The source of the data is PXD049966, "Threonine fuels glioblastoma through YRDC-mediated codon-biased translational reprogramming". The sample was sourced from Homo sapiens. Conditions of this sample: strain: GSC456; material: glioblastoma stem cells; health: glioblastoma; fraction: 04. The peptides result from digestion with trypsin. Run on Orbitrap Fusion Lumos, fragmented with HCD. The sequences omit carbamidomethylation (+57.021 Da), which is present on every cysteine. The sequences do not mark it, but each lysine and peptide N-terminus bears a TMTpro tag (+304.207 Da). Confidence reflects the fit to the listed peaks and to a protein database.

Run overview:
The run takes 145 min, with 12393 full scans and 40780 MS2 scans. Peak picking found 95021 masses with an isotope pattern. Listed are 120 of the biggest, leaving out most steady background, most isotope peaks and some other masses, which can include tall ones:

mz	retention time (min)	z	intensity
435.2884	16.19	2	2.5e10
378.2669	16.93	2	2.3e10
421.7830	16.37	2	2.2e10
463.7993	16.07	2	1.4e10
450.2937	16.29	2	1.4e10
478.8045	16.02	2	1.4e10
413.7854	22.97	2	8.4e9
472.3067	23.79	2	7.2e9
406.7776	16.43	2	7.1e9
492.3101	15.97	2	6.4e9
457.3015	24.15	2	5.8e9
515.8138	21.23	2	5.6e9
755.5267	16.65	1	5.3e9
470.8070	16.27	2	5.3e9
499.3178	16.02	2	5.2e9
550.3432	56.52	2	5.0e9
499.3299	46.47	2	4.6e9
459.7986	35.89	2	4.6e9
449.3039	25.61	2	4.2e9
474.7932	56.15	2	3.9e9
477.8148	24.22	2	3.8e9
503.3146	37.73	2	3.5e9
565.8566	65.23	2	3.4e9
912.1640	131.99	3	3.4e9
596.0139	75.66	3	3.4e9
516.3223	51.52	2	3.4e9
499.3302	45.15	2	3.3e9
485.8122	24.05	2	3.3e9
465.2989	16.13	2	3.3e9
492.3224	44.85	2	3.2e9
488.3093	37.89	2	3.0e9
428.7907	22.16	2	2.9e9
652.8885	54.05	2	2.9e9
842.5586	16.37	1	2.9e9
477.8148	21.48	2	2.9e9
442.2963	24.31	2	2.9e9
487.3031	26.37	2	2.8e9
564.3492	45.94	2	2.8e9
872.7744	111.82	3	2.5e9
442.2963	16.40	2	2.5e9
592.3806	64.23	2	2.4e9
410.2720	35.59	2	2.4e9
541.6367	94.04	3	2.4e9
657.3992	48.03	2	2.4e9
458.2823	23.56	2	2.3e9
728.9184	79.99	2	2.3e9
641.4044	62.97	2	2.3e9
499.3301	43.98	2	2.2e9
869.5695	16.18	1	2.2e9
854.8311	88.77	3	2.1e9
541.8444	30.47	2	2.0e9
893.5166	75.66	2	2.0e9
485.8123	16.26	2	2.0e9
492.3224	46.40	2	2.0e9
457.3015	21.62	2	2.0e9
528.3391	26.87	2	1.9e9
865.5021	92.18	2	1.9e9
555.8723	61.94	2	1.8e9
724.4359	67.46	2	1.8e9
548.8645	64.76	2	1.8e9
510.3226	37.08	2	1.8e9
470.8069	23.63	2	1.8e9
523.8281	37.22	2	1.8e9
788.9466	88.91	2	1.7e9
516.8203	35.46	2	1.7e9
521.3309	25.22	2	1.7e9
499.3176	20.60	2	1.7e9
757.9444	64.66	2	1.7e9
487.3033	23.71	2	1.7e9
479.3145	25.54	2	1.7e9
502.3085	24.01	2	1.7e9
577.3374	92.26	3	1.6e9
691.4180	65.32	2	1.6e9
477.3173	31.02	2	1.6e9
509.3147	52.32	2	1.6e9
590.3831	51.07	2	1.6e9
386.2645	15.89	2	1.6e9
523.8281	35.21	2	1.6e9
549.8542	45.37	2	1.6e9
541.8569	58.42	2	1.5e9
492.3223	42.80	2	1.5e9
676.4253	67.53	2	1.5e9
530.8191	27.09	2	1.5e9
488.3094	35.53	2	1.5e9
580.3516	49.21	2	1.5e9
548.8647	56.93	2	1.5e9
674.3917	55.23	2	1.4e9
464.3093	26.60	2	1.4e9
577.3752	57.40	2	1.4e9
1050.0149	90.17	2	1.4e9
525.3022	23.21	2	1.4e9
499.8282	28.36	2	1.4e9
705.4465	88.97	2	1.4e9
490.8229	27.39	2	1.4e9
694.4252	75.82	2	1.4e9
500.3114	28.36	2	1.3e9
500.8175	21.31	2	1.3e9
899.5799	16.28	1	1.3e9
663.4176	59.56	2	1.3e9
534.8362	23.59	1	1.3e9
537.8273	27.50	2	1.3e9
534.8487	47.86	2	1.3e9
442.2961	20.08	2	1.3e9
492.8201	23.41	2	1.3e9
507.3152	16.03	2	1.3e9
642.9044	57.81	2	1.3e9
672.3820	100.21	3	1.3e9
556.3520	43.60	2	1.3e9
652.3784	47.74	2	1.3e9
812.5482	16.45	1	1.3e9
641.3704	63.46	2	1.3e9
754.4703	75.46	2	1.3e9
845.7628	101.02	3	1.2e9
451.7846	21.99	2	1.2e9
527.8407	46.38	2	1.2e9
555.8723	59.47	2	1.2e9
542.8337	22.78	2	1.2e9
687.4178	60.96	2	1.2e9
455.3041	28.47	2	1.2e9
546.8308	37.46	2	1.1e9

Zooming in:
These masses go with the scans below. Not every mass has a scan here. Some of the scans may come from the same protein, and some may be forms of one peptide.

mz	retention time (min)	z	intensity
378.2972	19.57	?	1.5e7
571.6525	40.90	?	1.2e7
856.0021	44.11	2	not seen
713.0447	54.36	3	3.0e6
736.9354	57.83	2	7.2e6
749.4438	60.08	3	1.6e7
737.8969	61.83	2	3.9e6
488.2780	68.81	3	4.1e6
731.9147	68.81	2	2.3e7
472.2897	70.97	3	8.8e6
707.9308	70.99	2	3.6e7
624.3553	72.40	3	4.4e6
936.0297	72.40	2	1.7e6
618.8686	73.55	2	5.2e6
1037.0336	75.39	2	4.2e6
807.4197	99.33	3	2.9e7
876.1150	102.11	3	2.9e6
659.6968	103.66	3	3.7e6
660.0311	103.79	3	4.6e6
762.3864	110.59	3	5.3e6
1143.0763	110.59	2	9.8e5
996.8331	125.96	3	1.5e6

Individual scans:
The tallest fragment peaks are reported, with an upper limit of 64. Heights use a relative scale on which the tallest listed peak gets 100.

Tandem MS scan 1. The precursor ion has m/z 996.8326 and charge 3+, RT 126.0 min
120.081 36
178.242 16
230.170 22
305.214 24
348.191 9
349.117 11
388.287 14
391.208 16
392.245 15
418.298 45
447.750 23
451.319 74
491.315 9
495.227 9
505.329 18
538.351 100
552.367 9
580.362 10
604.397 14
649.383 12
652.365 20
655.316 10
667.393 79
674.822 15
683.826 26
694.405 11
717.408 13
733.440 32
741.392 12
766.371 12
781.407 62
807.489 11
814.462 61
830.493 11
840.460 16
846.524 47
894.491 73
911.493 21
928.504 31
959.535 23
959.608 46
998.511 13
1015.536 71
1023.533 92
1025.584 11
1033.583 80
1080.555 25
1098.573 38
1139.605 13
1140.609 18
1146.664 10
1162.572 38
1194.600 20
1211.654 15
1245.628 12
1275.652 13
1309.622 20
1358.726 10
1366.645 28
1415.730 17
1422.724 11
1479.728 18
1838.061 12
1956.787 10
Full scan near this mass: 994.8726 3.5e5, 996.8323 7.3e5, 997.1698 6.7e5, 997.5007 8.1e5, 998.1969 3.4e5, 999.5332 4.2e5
Annotated peaks:
| m/z | ion |
|---|---|
| 451.319 | y1 +K |
| 538.351 | y2 +S |
| 667.393 | y3 +E |
| 814.462 | y4 +F |
| 928.504 | y5 +N |
| 1015.536 | y6 +S |
| 1162.572 | y7 +M[+15.9949] |
| 1275.652 | y8 +I |
| 1422.724 | y9 +F |
| 418.298 | b1 +L |
| 505.329 | b2 +S |
| 652.365 | b3 +M[+15.9949] |
| 781.407 | b4 +E |
| 894.491 | b5 +L |
| 1023.533 | b6 +E |
| 1080.555 | b7 +G |
| 1194.600 | b8 +N |
| 1309.622 | b9 +D |
| 1366.645 | b10 +G |
| 1479.728 | b11 +L |
| 649.383 | y3-H2O |
| 998.511 | y6-NH3 |
| 1098.573 | y7-CH4SO |
| 1211.654 | y8-CH4SO |
| 1358.726 | y9-CH4SO |
| 717.408 | b4-CH4SO |
| 830.493 | b5-CH4SO |
| 959.535 | b6-CH4SO |
| 1245.628 | b9-CH4SO |
| 1415.730 | b11-CH4SO |
| 348.191 | internal LSF |
| 349.117 | internal M[+15.9949]SN |
| 495.227 | internal SFIM[+15.9949] |
| 120.081 | imm. F |
| 305.214 | intact tag |
ID: LSM[+15.9949]ELEGNDGLSFIM[+15.9949]SNFESK (confidence 99%)
Protein: Rho GTPase-activating protein 35 (ARHGAP35, Q9NRY4)

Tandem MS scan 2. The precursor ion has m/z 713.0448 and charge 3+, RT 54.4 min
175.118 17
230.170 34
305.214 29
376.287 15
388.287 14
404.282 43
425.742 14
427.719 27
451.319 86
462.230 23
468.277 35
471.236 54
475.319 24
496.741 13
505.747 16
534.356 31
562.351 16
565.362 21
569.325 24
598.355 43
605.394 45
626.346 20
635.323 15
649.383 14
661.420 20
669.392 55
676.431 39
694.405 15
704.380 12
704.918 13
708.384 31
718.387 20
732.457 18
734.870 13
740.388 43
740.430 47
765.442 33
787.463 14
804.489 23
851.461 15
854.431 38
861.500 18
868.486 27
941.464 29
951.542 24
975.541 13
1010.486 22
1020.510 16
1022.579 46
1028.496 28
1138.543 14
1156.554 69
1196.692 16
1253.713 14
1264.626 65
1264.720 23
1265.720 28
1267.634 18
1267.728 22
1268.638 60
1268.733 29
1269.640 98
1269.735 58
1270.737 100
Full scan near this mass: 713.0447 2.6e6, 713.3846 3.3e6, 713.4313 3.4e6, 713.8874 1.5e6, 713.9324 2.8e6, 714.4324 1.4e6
Annotated peaks:
| m/z | ion |
|---|---|
| 451.319 | y1 +K |
| 598.355 | y2 +M[+15.9949] |
| 669.392 | y3 +A |
| 740.430 | y4 +A |
| 868.486 | y5 +Q |
| 468.277 | b1 +Y |
| 569.325 | b2 +T |
| 626.346 | b3 +G |
| 740.388 | b4 +N |
| 854.431 | b5 +N |
| 941.464 | b6 +S |
| 1028.496 | b7 +S |
| 1156.554 | b8 +Q |
| 1269.640 | b9 +I |
| 534.356 | y2-CH4SO |
| 605.394 | y3-CH4SO |
| 676.431 | y4-CH4SO |
| 804.489 | y5-CH4SO |
| 851.461 | y5-NH3 |
| 1010.486 | b7-H2O |
| 1138.543 | b8-H2O |
| 305.214 | intact tag |
ID: YTGNNSSQIQAAM[+15.9949]K (confidence 99%)
Protein: Mitochondrial import receptor subunit TOM70 (TOMM70, O94826)

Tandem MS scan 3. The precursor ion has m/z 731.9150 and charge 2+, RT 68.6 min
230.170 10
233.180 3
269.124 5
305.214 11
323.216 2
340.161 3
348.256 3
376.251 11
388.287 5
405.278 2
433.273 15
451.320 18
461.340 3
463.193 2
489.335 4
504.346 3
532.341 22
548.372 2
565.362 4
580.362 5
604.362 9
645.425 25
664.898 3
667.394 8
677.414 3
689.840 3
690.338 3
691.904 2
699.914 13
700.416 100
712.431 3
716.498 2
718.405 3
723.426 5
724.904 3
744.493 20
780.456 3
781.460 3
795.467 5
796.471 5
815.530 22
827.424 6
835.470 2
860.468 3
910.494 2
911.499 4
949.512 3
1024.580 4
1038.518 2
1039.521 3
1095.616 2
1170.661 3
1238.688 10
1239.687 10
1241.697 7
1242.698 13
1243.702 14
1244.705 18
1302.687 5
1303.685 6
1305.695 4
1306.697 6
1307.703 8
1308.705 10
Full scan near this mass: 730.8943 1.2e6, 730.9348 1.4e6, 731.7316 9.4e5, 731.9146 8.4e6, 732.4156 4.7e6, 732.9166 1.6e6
Annotated peaks:
| m/z | ion |
|---|---|
| 451.320 | y1 +K |
| 565.362 | y2 +N |
| 712.431 | y3 +F |
| 376.251 | b1 +A |
| 489.335 | b2 +I |
| 604.362 | b3 +D |
| 795.467 | y4-CH4SO |
| 910.494 | y5-CH4SO |
| 348.256 | a1 |
| 461.340 | a2 |
| 699.914 | parent-CH4SO++ |
| 305.214 | intact tag |
ID: AIDM[+15.9949]FNK (confidence 90%)
Protein: Mitochondrial import receptor subunit TOM70 (TOMM70, O94826)

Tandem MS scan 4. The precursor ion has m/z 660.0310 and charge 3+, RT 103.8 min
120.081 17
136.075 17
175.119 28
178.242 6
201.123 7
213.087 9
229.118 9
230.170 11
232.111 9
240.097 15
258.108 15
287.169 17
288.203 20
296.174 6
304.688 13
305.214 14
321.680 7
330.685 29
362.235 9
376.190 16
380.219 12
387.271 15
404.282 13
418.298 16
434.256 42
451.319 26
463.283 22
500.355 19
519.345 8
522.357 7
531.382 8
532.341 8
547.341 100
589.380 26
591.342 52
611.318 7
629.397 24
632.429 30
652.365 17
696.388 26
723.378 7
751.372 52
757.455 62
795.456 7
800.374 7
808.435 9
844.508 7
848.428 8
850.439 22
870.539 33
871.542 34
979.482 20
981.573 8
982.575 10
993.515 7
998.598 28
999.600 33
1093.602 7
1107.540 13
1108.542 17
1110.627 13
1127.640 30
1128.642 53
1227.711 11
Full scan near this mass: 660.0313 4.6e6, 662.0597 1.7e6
Annotated peaks:
| m/z | ion |
|---|---|
| 175.119 | y1 +R |
| 288.203 | y2 +L |
| 387.271 | y3 +V |
| 500.355 | y4 +L |
| 629.397 | y5 +E |
| 757.455 | y6 +Q |
| 870.539 | y7 +I |
| 998.598 | y8 +Q |
| 1127.640 | y9 +E |
| 362.235 | b1 +G |
| 463.283 | b2 +T |
| 591.342 | b3 +Q |
| 751.372 | b4 +C |
| 850.439 | b5 +V |
| 979.482 | b6 +E |
| 1107.540 | b7 +Q |
| 981.573 | y8-NH3 |
| 723.378 | a4 |
| 305.214 | intact tag |
| 871.542 | y7 M+1 |
| 982.575 | y8-NH3 M+1 |
| 999.600 | y8 M+1 |
| 1108.542 | b7 M+1 |
| 1128.642 | y9 M+1 |
ID: GTQCVEQIQELVLR picked at isotope +1 (confidence 99%)
Protein: BRCA2 and CDKN1A-interacting protein (BCCIP, Q9P287)

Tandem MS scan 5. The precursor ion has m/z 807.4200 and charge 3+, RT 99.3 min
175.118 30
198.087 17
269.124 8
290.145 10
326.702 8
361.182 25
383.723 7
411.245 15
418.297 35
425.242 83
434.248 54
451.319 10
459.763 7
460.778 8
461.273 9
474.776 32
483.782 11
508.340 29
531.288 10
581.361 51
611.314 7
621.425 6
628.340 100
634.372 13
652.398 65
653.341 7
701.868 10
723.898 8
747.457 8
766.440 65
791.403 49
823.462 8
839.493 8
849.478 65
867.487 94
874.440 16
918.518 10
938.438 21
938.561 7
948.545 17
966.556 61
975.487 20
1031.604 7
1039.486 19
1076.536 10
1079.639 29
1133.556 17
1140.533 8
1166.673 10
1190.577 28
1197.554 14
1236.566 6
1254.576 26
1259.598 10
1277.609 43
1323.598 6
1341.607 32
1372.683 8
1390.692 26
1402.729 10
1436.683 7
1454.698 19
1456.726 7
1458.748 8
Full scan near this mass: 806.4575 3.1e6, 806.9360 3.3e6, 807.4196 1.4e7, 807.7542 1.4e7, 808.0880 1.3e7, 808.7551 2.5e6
Annotated peaks:
| m/z | ion |
|---|---|
| 175.118 | y1 +R |
| 290.145 | y2 +D |
| 361.182 | y3 +A |
| 531.288 | y5 +GI |
| 628.340 | y6 +P |
| 791.403 | y7 +Y |
| 938.438 | y8 +M[+15.9949] |
| 1039.486 | y9 +T |
| 1140.533 | y10 +T |
| 1197.554 | y11 +G |
| 1254.576 | y12 +G |
| 1341.607 | y13 +S |
| 1454.698 | y14 +L |
| 418.297 | b1 +L |
| 581.361 | b2 +Y |
| 652.398 | b3 +A |
| 766.440 | b4 +N |
| 867.487 | b5 +T |
| 966.556 | b6 +V |
| 1079.639 | b7 +L |
| 1166.673 | b8 +S |
| 611.314 | y6-NH3 |
| 874.440 | y8-CH4SO |
| 975.487 | y9-CH4SO |
| 1076.536 | y10-CH4SO |
| 1133.556 | y11-CH4SO |
| 1190.577 | y12-CH4SO |
| 1236.566 | y12-H2O |
| 1277.609 | y13-CH4SO |
| 1323.598 | y13-H2O |
| 1390.692 | y14-CH4SO |
| 1436.683 | y14-H2O |
| 849.478 | b5-H2O |
| 948.545 | b6-H2O |
| 839.493 | a5 |
| 938.561 | a6 |
ID: LYANTVLSGGTTM[+15.9949]YPGIADR (confidence 99%)
Protein: Actin, cytoplasmic 2 (ACTG1, P63261) (or a close relative)

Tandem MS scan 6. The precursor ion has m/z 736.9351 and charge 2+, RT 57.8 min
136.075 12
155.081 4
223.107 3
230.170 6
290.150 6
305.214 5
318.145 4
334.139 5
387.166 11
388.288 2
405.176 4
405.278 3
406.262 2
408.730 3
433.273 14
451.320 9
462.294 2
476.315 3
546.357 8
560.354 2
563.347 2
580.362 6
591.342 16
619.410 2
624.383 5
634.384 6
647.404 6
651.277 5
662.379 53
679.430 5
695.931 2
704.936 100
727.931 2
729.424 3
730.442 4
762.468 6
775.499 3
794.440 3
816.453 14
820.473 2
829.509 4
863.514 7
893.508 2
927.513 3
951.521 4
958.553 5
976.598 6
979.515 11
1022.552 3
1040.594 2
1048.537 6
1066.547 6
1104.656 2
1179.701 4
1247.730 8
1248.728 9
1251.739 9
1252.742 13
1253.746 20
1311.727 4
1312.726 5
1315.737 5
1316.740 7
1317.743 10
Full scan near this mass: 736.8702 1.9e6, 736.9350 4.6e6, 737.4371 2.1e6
Annotated peaks:
| m/z | ion |
|---|---|
| 451.320 | y1 +K |
| 580.362 | y2 +E |
| 679.430 | y3 +V |
| 927.513 | y5 +TM[+15.9949] |
| 1040.594 | y6 +L |
| 433.273 | b1 +Q |
| 546.357 | b2 +L |
| 647.404 | b3 +T |
| 794.440 | b4 +M[+15.9949] |
| 893.508 | b5 +V |
| 1022.552 | b6 +E |
| 762.468 | y4-CH4SO |
| 863.514 | y5-CH4SO |
| 976.598 | y6-CH4SO |
| 730.442 | b4-CH4SO |
| 829.509 | b5-CH4SO |
| 958.553 | b6-CH4SO |
| 405.278 | a1 |
| 619.410 | a3 |
| 704.936 | parent-CH4SO++ |
| 727.931 | parent-H2O++ |
| 305.214 | intact tag |
ID: QLTM[+15.9949]VEK (confidence 90%)
Protein: Rab proteins geranylgeranyltransferase component A 1 (CHM, P24386)

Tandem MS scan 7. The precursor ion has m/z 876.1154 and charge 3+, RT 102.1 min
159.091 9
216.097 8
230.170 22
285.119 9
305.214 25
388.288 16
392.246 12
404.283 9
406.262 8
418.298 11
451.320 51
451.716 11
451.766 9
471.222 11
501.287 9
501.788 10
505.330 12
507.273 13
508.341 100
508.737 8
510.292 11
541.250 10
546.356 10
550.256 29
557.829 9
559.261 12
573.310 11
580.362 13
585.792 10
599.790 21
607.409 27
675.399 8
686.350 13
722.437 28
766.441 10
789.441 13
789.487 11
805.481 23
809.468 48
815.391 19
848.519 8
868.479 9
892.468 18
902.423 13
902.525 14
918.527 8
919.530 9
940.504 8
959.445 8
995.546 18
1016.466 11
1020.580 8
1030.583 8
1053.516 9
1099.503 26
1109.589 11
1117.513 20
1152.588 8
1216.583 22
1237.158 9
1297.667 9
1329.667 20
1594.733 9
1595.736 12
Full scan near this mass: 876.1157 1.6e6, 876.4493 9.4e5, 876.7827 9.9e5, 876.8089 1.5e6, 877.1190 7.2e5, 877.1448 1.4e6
Annotated peaks:
| m/z | ion |
|---|---|
| 451.320 | y1 +K |
| 508.341 | y2 +G |
| 607.409 | y3 +V |
| 722.437 | y4 +D |
| 809.468 | y5 +S |
| 995.546 | y6 +W |
| 1109.589 | y7 +N |
| 1297.667 | y9 +ST |
| 392.246 | b1 +S |
| 686.350 | b3 +FM[+15.9949] |
| 815.391 | b4 +E |
| 902.423 | b5 +S |
| 959.445 | b6 +G |
| 1016.466 | b7 +G |
| 1117.513 | b8 +T |
| 1216.583 | b9 +V |
| 1329.667 | b10 +L |
| 1053.516 | b8-CH4SO |
| 1099.503 | b8-H2O |
| 1152.588 | b9-CH4SO |
| 216.097 | internal TN |
| 159.091 | imm. W |
| 305.214 | intact tag |
ID: SFM[+15.9949]ESGGTVLSTNWSDVGK (confidence 99%)
Protein: Protein SGT1 homolog (SUGT1, Q9Y2Z0)

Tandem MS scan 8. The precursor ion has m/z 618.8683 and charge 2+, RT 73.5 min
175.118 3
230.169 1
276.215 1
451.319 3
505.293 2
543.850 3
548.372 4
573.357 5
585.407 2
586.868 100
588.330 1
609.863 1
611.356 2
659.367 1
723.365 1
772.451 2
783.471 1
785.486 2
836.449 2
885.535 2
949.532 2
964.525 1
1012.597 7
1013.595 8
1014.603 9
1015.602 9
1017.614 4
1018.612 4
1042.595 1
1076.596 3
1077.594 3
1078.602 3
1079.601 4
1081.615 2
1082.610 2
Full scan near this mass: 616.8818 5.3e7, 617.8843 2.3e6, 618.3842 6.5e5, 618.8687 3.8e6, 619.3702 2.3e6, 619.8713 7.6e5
Annotated peaks:
| m/z | ion |
|---|---|
| 175.118 | y1 +R |
| 585.407 | y5 |
| 785.486 | y7 +AE |
| 723.365 | b4 |
| 836.449 | b5 +L |
| 949.532 | b6 +L |
| 588.330 | b3-CH4SO |
| 659.367 | b4-CH4SO |
| 772.451 | b5-CH4SO |
| 885.535 | b6-CH4SO |
| 586.868 | parent-CH4SO++ |
| 609.863 | parent-H2O++ |
ID: M[+15.9949]AEALLLR (confidence 85%) / something unlisted (confidence 15%)
Protein: Mitochondrial import receptor subunit TOM70 (TOMM70, O94826)

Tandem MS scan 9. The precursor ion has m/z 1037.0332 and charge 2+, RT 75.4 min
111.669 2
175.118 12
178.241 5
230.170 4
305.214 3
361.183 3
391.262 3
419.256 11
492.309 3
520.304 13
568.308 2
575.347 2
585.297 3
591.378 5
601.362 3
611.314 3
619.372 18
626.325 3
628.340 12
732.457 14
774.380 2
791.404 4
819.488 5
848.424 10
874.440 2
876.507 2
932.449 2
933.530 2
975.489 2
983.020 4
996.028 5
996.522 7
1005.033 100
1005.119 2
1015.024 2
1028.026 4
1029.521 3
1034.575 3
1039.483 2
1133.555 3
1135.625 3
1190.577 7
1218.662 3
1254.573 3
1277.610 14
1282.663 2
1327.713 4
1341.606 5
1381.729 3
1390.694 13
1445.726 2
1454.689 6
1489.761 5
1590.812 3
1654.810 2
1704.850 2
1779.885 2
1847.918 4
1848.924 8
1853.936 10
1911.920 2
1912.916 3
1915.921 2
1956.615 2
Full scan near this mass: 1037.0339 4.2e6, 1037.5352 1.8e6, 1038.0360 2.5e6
Against scan 5, the neutral mass is about 347.19 Da lighter. Shared peaks include that scan's y1, y3, y6, y7, y9, y12, y13 and y14. Moved by the same mass: that scan's b4 to 419.256 (b1 here), b5 to 520.304 (b2 here), b6 to 619.372 (b3 here), b7 to 732.457 (b4 here), b8 to 819.488 (b5 here).
Annotated peaks:
| m/z | ion |
|---|---|
| 175.118 | y1 +R |
| 361.183 | y3 +AD |
| 628.340 | y6 +PGI |
| 791.404 | y7 +Y |
| 1039.483 | y9 +TM[+15.9949] |
| 1254.573 | y12 +GGT |
| 1341.606 | y13 +S |
| 1454.689 | y14 +L |
| 1654.810 | y16 +TV |
| 419.256 | b1 +N |
| 520.304 | b2 +T |
| 619.372 | b3 +V |
| 732.457 | b4 +L |
| 819.488 | b5 +S |
| 876.507 | b6 +G |
| 933.530 | b7 +G |
| 1034.575 | b8 +T |
| 1135.625 | b9 +T |
| 1282.663 | b10 +M[+15.9949] |
| 1445.726 | b11 +Y |
| 611.314 | y6-NH3 |
| 774.380 | y7-NH3 |
| 874.440 | y8-CH4SO |
| 975.489 | y9-CH4SO |
| 1133.555 | y11-CH4SO |
| 1190.577 | y12-CH4SO |
| 1277.610 | y13-CH4SO |
| 1390.694 | y14-CH4SO |
| 1489.761 | y15-CH4SO |
| 1590.812 | y16-CH4SO |
| 601.362 | b3-H2O |
| 1218.662 | b10-CH4SO |
| 1381.729 | b11-CH4SO |
| 391.262 | a1 |
| 492.309 | a2 |
| 591.378 | a3 |
| 1005.033 | parent-CH4SO++ |
| 1028.026 | parent-H2O++ |
| 305.214 | intact tag |
ID: NTVLSGGTTM[+15.9949]YPGIADR (confidence 99%)
Protein: Actin, cytoplasmic 2 (ACTG1, P63261) (or a close relative)

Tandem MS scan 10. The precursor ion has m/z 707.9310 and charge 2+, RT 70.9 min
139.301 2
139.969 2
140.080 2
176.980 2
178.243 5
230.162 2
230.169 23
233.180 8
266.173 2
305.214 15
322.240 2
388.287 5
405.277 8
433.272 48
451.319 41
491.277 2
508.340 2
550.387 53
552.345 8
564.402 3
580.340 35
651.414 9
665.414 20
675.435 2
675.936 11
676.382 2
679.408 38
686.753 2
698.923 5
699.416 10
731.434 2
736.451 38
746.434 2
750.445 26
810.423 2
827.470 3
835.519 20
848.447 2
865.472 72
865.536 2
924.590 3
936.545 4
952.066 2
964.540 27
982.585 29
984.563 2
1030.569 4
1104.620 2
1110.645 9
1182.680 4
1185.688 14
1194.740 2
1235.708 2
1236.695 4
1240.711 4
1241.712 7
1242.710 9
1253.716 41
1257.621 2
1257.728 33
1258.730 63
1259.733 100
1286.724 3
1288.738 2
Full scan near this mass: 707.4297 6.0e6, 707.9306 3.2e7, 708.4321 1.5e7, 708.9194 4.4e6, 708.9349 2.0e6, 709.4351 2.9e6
Annotated peaks:
| m/z | ion |
|---|---|
| 451.319 | y1 +K |
| 550.387 | y2 +V |
| 665.414 | y3 +D |
| 736.451 | y4 +A |
| 835.519 | y5 +V |
| 982.585 | y6 +F |
| 433.272 | b1 +Q |
| 580.340 | b2 +F |
| 679.408 | b3 +V |
| 750.445 | b4 +A |
| 865.472 | b5 +D |
| 964.540 | b6 +V |
| 848.447 | b5-NH3 |
| 405.277 | a1 |
| 552.345 | a2 |
| 651.414 | a3 |
| 936.545 | a6 |
| 698.923 | parent-H2O++ |
| 699.416 | parent-NH3++ |
| 305.214 | intact tag |
ID: QFVADVK (confidence 99%)
Protein: Protein SGT1 homolog (SUGT1, Q9Y2Z0)

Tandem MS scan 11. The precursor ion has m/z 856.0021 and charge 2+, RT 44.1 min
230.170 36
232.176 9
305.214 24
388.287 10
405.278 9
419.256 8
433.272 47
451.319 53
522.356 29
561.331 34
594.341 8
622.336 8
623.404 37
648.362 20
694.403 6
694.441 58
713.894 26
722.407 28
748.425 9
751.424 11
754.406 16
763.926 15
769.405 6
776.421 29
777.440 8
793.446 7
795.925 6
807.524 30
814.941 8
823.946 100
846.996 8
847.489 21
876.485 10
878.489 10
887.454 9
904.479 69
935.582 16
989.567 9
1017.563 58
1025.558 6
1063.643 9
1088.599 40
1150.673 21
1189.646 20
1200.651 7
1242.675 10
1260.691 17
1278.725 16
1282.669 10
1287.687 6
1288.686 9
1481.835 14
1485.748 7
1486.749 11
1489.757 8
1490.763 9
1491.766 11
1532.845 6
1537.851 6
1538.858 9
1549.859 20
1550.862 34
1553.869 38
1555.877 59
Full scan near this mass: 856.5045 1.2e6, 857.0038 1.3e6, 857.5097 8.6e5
Annotated peaks:
| m/z | ion |
|---|---|
| 451.319 | y1 +K |
| 522.356 | y2 +A |
| 623.404 | y3 +T |
| 694.441 | y4 +A |
| 807.524 | y5 +I |
| 935.582 | y6 +Q |
| 1063.643 | y7 +Q |
| 1150.673 | y8 +S |
| 1278.725 | y9 +Q |
| 433.272 | b1 +Q |
| 561.331 | b2 +Q |
| 648.362 | b3 +S |
| 776.421 | b4 +Q |
| 904.479 | b5 +Q |
| 1017.563 | b6 +I |
| 1088.599 | b7 +A |
| 1189.646 | b8 +T |
| 1260.691 | b9 +A |
| 887.454 | b5-NH3 |
| 1242.675 | b9-H2O |
| 405.278 | a1 |
| 748.425 | a4 |
| 876.485 | a5 |
| 989.567 | a6 |
| 846.996 | parent-H2O++ |
| 847.489 | parent-NH3++ |
| 305.214 | intact tag |
ID: QQSQQIATAK (confidence 99%)
Protein: Rho GTPase-activating protein 35 (ARHGAP35, Q9NRY4)

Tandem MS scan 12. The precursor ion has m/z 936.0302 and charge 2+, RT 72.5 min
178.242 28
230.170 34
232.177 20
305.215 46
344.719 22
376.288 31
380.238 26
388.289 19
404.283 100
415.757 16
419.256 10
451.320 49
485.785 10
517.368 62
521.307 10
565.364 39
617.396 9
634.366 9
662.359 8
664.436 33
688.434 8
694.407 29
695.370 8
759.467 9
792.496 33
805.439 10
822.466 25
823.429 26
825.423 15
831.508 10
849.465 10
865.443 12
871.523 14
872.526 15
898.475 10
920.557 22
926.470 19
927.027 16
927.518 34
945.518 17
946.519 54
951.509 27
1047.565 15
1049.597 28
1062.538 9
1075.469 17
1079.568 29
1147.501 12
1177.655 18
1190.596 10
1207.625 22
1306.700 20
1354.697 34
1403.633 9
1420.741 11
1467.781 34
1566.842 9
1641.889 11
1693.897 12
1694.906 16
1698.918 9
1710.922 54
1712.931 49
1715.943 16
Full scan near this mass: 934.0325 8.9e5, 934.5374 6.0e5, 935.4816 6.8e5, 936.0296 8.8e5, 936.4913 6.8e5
Annotated peaks:
| m/z | ion |
|---|---|
| 451.320 | y1 +K |
| 565.364 | y2 +N |
| 694.407 | y3 +E |
| 822.466 | y4 +Q |
| 951.509 | y5 +E |
| 1079.568 | y6 +Q |
| 1207.625 | y7 +Q |
| 1354.697 | y8 +F |
| 1467.781 | y9 +I |
| 404.283 | b1 +V |
| 517.368 | b2 +I |
| 664.436 | b3 +F |
| 792.496 | b4 +Q |
| 920.557 | b5 +Q |
| 1049.597 | b6 +E |
| 1177.655 | b7 +Q |
| 1306.700 | b8 +E |
| 1420.741 | b9 +N |
| 805.439 | y4-NH3 |
| 1062.538 | y6-NH3 |
| 1190.596 | y7-NH3 |
| 376.288 | a1 |
| 927.027 | parent-H2O++ |
| 927.518 | parent-NH3++ |
| 305.215 | intact tag |
ID: VIFQQEQENK (confidence 99%)
Protein: Serine/threonine-protein phosphatase 2A 55 kDa regulatory subunit B alpha isoform (PPP2R2A, P63151)

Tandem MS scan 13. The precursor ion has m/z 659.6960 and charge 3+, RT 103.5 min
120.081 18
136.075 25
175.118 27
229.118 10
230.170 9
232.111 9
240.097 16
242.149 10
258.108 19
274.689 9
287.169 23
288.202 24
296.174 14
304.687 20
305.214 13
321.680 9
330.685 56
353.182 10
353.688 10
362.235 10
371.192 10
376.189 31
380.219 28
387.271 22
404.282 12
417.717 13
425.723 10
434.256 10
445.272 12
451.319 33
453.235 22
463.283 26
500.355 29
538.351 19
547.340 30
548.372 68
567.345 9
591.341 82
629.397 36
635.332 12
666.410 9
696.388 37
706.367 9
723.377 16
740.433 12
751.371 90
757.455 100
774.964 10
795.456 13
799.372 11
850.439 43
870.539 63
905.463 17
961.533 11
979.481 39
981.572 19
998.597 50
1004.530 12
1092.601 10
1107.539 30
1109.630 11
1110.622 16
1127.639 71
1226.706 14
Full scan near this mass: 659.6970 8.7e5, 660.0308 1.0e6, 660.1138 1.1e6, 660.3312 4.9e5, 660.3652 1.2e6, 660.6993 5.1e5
Annotated peaks:
| m/z | ion |
|---|---|
| 175.118 | y1 +R |
| 288.202 | y2 +L |
| 387.271 | y3 +V |
| 500.355 | y4 +L |
| 629.397 | y5 +E |
| 757.455 | y6 +Q |
| 870.539 | y7 +I |
| 998.597 | y8 +Q |
| 1127.639 | y9 +E |
| 1226.706 | y10 +V |
| 362.235 | b1 +G |
| 463.283 | b2 +T |
| 591.341 | b3 +Q |
| 751.371 | b4 +C |
| 850.439 | b5 +V |
| 979.481 | b6 +E |
| 1107.539 | b7 +Q |
| 740.433 | y6-NH3 |
| 981.572 | y8-NH3 |
| 1109.630 | y9-H2O |
| 1110.622 | y9-NH3 |
| 445.272 | b2-H2O |
| 723.377 | a4 |
| 229.118 | internal VE |
| 240.097 | internal EQ-H2O |
| 242.149 | internal QI |
| 258.108 | internal EQ |
| 353.182 | internal EQI-H2O |
| 371.192 | internal EQI |
| 305.214 | intact tag |
ID: GTQCVEQIQELVLR (confidence 99%)
Protein: BRCA2 and CDKN1A-interacting protein (BCCIP, Q9P287)

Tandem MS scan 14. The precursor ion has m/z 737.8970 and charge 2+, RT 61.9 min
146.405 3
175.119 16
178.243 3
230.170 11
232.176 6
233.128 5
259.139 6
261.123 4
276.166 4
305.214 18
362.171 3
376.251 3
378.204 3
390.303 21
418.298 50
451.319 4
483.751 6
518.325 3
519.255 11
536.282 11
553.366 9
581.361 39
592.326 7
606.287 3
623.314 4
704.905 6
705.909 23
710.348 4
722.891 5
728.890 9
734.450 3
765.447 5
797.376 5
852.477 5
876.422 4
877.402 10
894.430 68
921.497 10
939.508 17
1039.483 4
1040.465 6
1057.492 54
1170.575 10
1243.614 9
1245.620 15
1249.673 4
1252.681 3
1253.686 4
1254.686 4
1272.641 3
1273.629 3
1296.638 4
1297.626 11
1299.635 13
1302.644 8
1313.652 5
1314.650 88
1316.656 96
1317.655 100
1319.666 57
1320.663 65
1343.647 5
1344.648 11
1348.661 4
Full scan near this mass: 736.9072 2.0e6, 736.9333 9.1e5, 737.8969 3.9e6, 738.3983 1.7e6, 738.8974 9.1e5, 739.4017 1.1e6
Annotated peaks:
| m/z | ion |
|---|---|
| 175.119 | y1 +R |
| 276.166 | y2 +T |
| 536.282 | y4 +PY |
| 623.314 | y5 +S |
| 710.348 | y6 +S |
| 797.376 | y7 +S |
| 894.430 | y8 +P |
| 1057.492 | y9 +Y |
| 418.298 | b1 +L |
| 581.361 | b2 +Y |
| 765.447 | b4 +PS |
| 852.477 | b5 +S |
| 939.508 | b6 +S |
| 259.139 | y2-NH3 |
| 519.255 | y4-NH3 |
| 606.287 | y5-NH3 |
| 876.422 | y8-H2O |
| 877.402 | y8-NH3 |
| 1039.483 | y9-H2O |
| 1040.465 | y9-NH3 |
| 921.497 | b6-H2O |
| 390.303 | a1 |
| 553.366 | a2 |
| 728.890 | parent-H2O++ |
| 362.171 | internal PYT |
| 305.214 | intact tag |
ID: LYPSSSPYTR (confidence 99%)
Protein: Protein SGT1 homolog (SUGT1, Q9Y2Z0)

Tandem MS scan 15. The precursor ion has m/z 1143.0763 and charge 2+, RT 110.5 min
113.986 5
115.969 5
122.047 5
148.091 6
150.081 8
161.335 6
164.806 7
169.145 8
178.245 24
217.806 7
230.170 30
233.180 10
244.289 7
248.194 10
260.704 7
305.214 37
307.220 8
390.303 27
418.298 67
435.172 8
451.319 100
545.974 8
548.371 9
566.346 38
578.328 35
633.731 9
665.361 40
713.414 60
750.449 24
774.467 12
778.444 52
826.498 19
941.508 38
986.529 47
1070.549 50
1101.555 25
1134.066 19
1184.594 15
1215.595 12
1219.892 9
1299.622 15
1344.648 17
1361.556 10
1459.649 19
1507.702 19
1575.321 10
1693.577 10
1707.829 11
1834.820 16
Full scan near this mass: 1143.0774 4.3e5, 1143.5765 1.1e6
Annotated peaks:
| m/z | ion |
|---|---|
| 451.319 | y1 +K |
| 566.346 | y2 +D |
| 713.414 | y3 +F |
| 826.498 | y4 +I |
| 986.529 | y5 +C |
| 1101.555 | y6 +D |
| 1215.595 | y7 +N |
| 1344.648 | y8 +E |
| 1507.702 | y9 +Y |
| 1707.829 | y11 +SL |
| 418.298 | b1 +L |
| 578.328 | b2 +C |
| 665.361 | b3 +S |
| 778.444 | b4 +L |
| 941.508 | b5 +Y |
| 1070.549 | b6 +E |
| 1184.594 | b7 +N |
| 1299.622 | b8 +D |
| 1459.649 | b9 +C |
| 1834.820 | b12 +IFD |
| 390.303 | a1 |
| 750.449 | a4 |
| 1134.066 | parent-H2O++ |
| 305.214 | intact tag |
ID: LCSLYENDCIFDK (confidence 99%)
Protein: Serine/threonine-protein phosphatase 2A 55 kDa regulatory subunit B alpha isoform (PPP2R2A, P63151) (or a close relative)

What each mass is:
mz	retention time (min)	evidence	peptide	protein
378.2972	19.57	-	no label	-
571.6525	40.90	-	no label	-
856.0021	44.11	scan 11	QQSQQIATAK	ARHGAP35
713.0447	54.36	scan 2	YTGNNSSQIQAAM[+15.9949]K	TOMM70
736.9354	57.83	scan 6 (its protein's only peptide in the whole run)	QLTM[+15.9949]VEK	CHM (rests on one peptide)
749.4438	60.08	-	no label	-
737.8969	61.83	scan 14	LYPSSSPYTR	SUGT1
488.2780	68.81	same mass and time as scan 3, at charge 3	AIDM[+15.9949]FNK	TOMM70
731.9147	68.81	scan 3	AIDM[+15.9949]FNK	TOMM70
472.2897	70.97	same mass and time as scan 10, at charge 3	QFVADVK	SUGT1
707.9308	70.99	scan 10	QFVADVK	SUGT1
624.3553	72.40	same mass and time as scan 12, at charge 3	VIFQQEQENK	PPP2R2A
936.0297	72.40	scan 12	VIFQQEQENK	PPP2R2A
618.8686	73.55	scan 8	M[+15.9949]AEALLLR	TOMM70
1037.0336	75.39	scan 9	NTVLSGGTTM[+15.9949]YPGIADR	ACTG1 (or a close relative)
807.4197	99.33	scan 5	LYANTVLSGGTTM[+15.9949]YPGIADR	ACTG1 (or a close relative)
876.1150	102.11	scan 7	SFM[+15.9949]ESGGTVLSTNWSDVGK	SUGT1
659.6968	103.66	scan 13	GTQCVEQIQELVLR	BCCIP
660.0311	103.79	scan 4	GTQCVEQIQELVLR picked at isotope +1	BCCIP
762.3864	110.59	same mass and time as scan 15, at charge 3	LCSLYENDCIFDK	PPP2R2A (or a close relative)
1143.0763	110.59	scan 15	LCSLYENDCIFDK	PPP2R2A (or a close relative)
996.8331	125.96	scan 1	LSM[+15.9949]ELEGNDGLSFIM[+15.9949]SNFESK	ARHGAP35

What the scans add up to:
- Scans 1 and 11: 2 peptides of Rho GTPase-activating protein 35 (ARHGAP35, Q9NRY4). These scans cover residues 265-274 and 1012-1032 of its 1499 residues.
- Scans 2, 3 and 8: 3 peptides of Mitochondrial import receptor subunit TOM70 (TOMM70, O94826). These scans cover residues 328-335, 450-463 and 564-570 of its 608 residues.
- Scans 5 and 9: 2 peptides of Actin, cytoplasmic 2 (ACTG1, P63261). These scans cover residues 293-312 of its 375 residues. Each could also come from a close relative.
- Scans 7, 10 and 14: 3 peptides of Protein SGT1 homolog (SUGT1, Q9Y2Z0). These scans cover residues 268-274, 276-285 and 331-349 of its 365 residues.
- Scans 12 and 15: 2 peptides of Serine/threonine-protein phosphatase 2A 55 kDa regulatory subunit B alpha isoform (PPP2R2A, P63151). These scans cover residues 53-62 and 333-345 of its 447 residues. 1 of the peptides could also come from a close relative.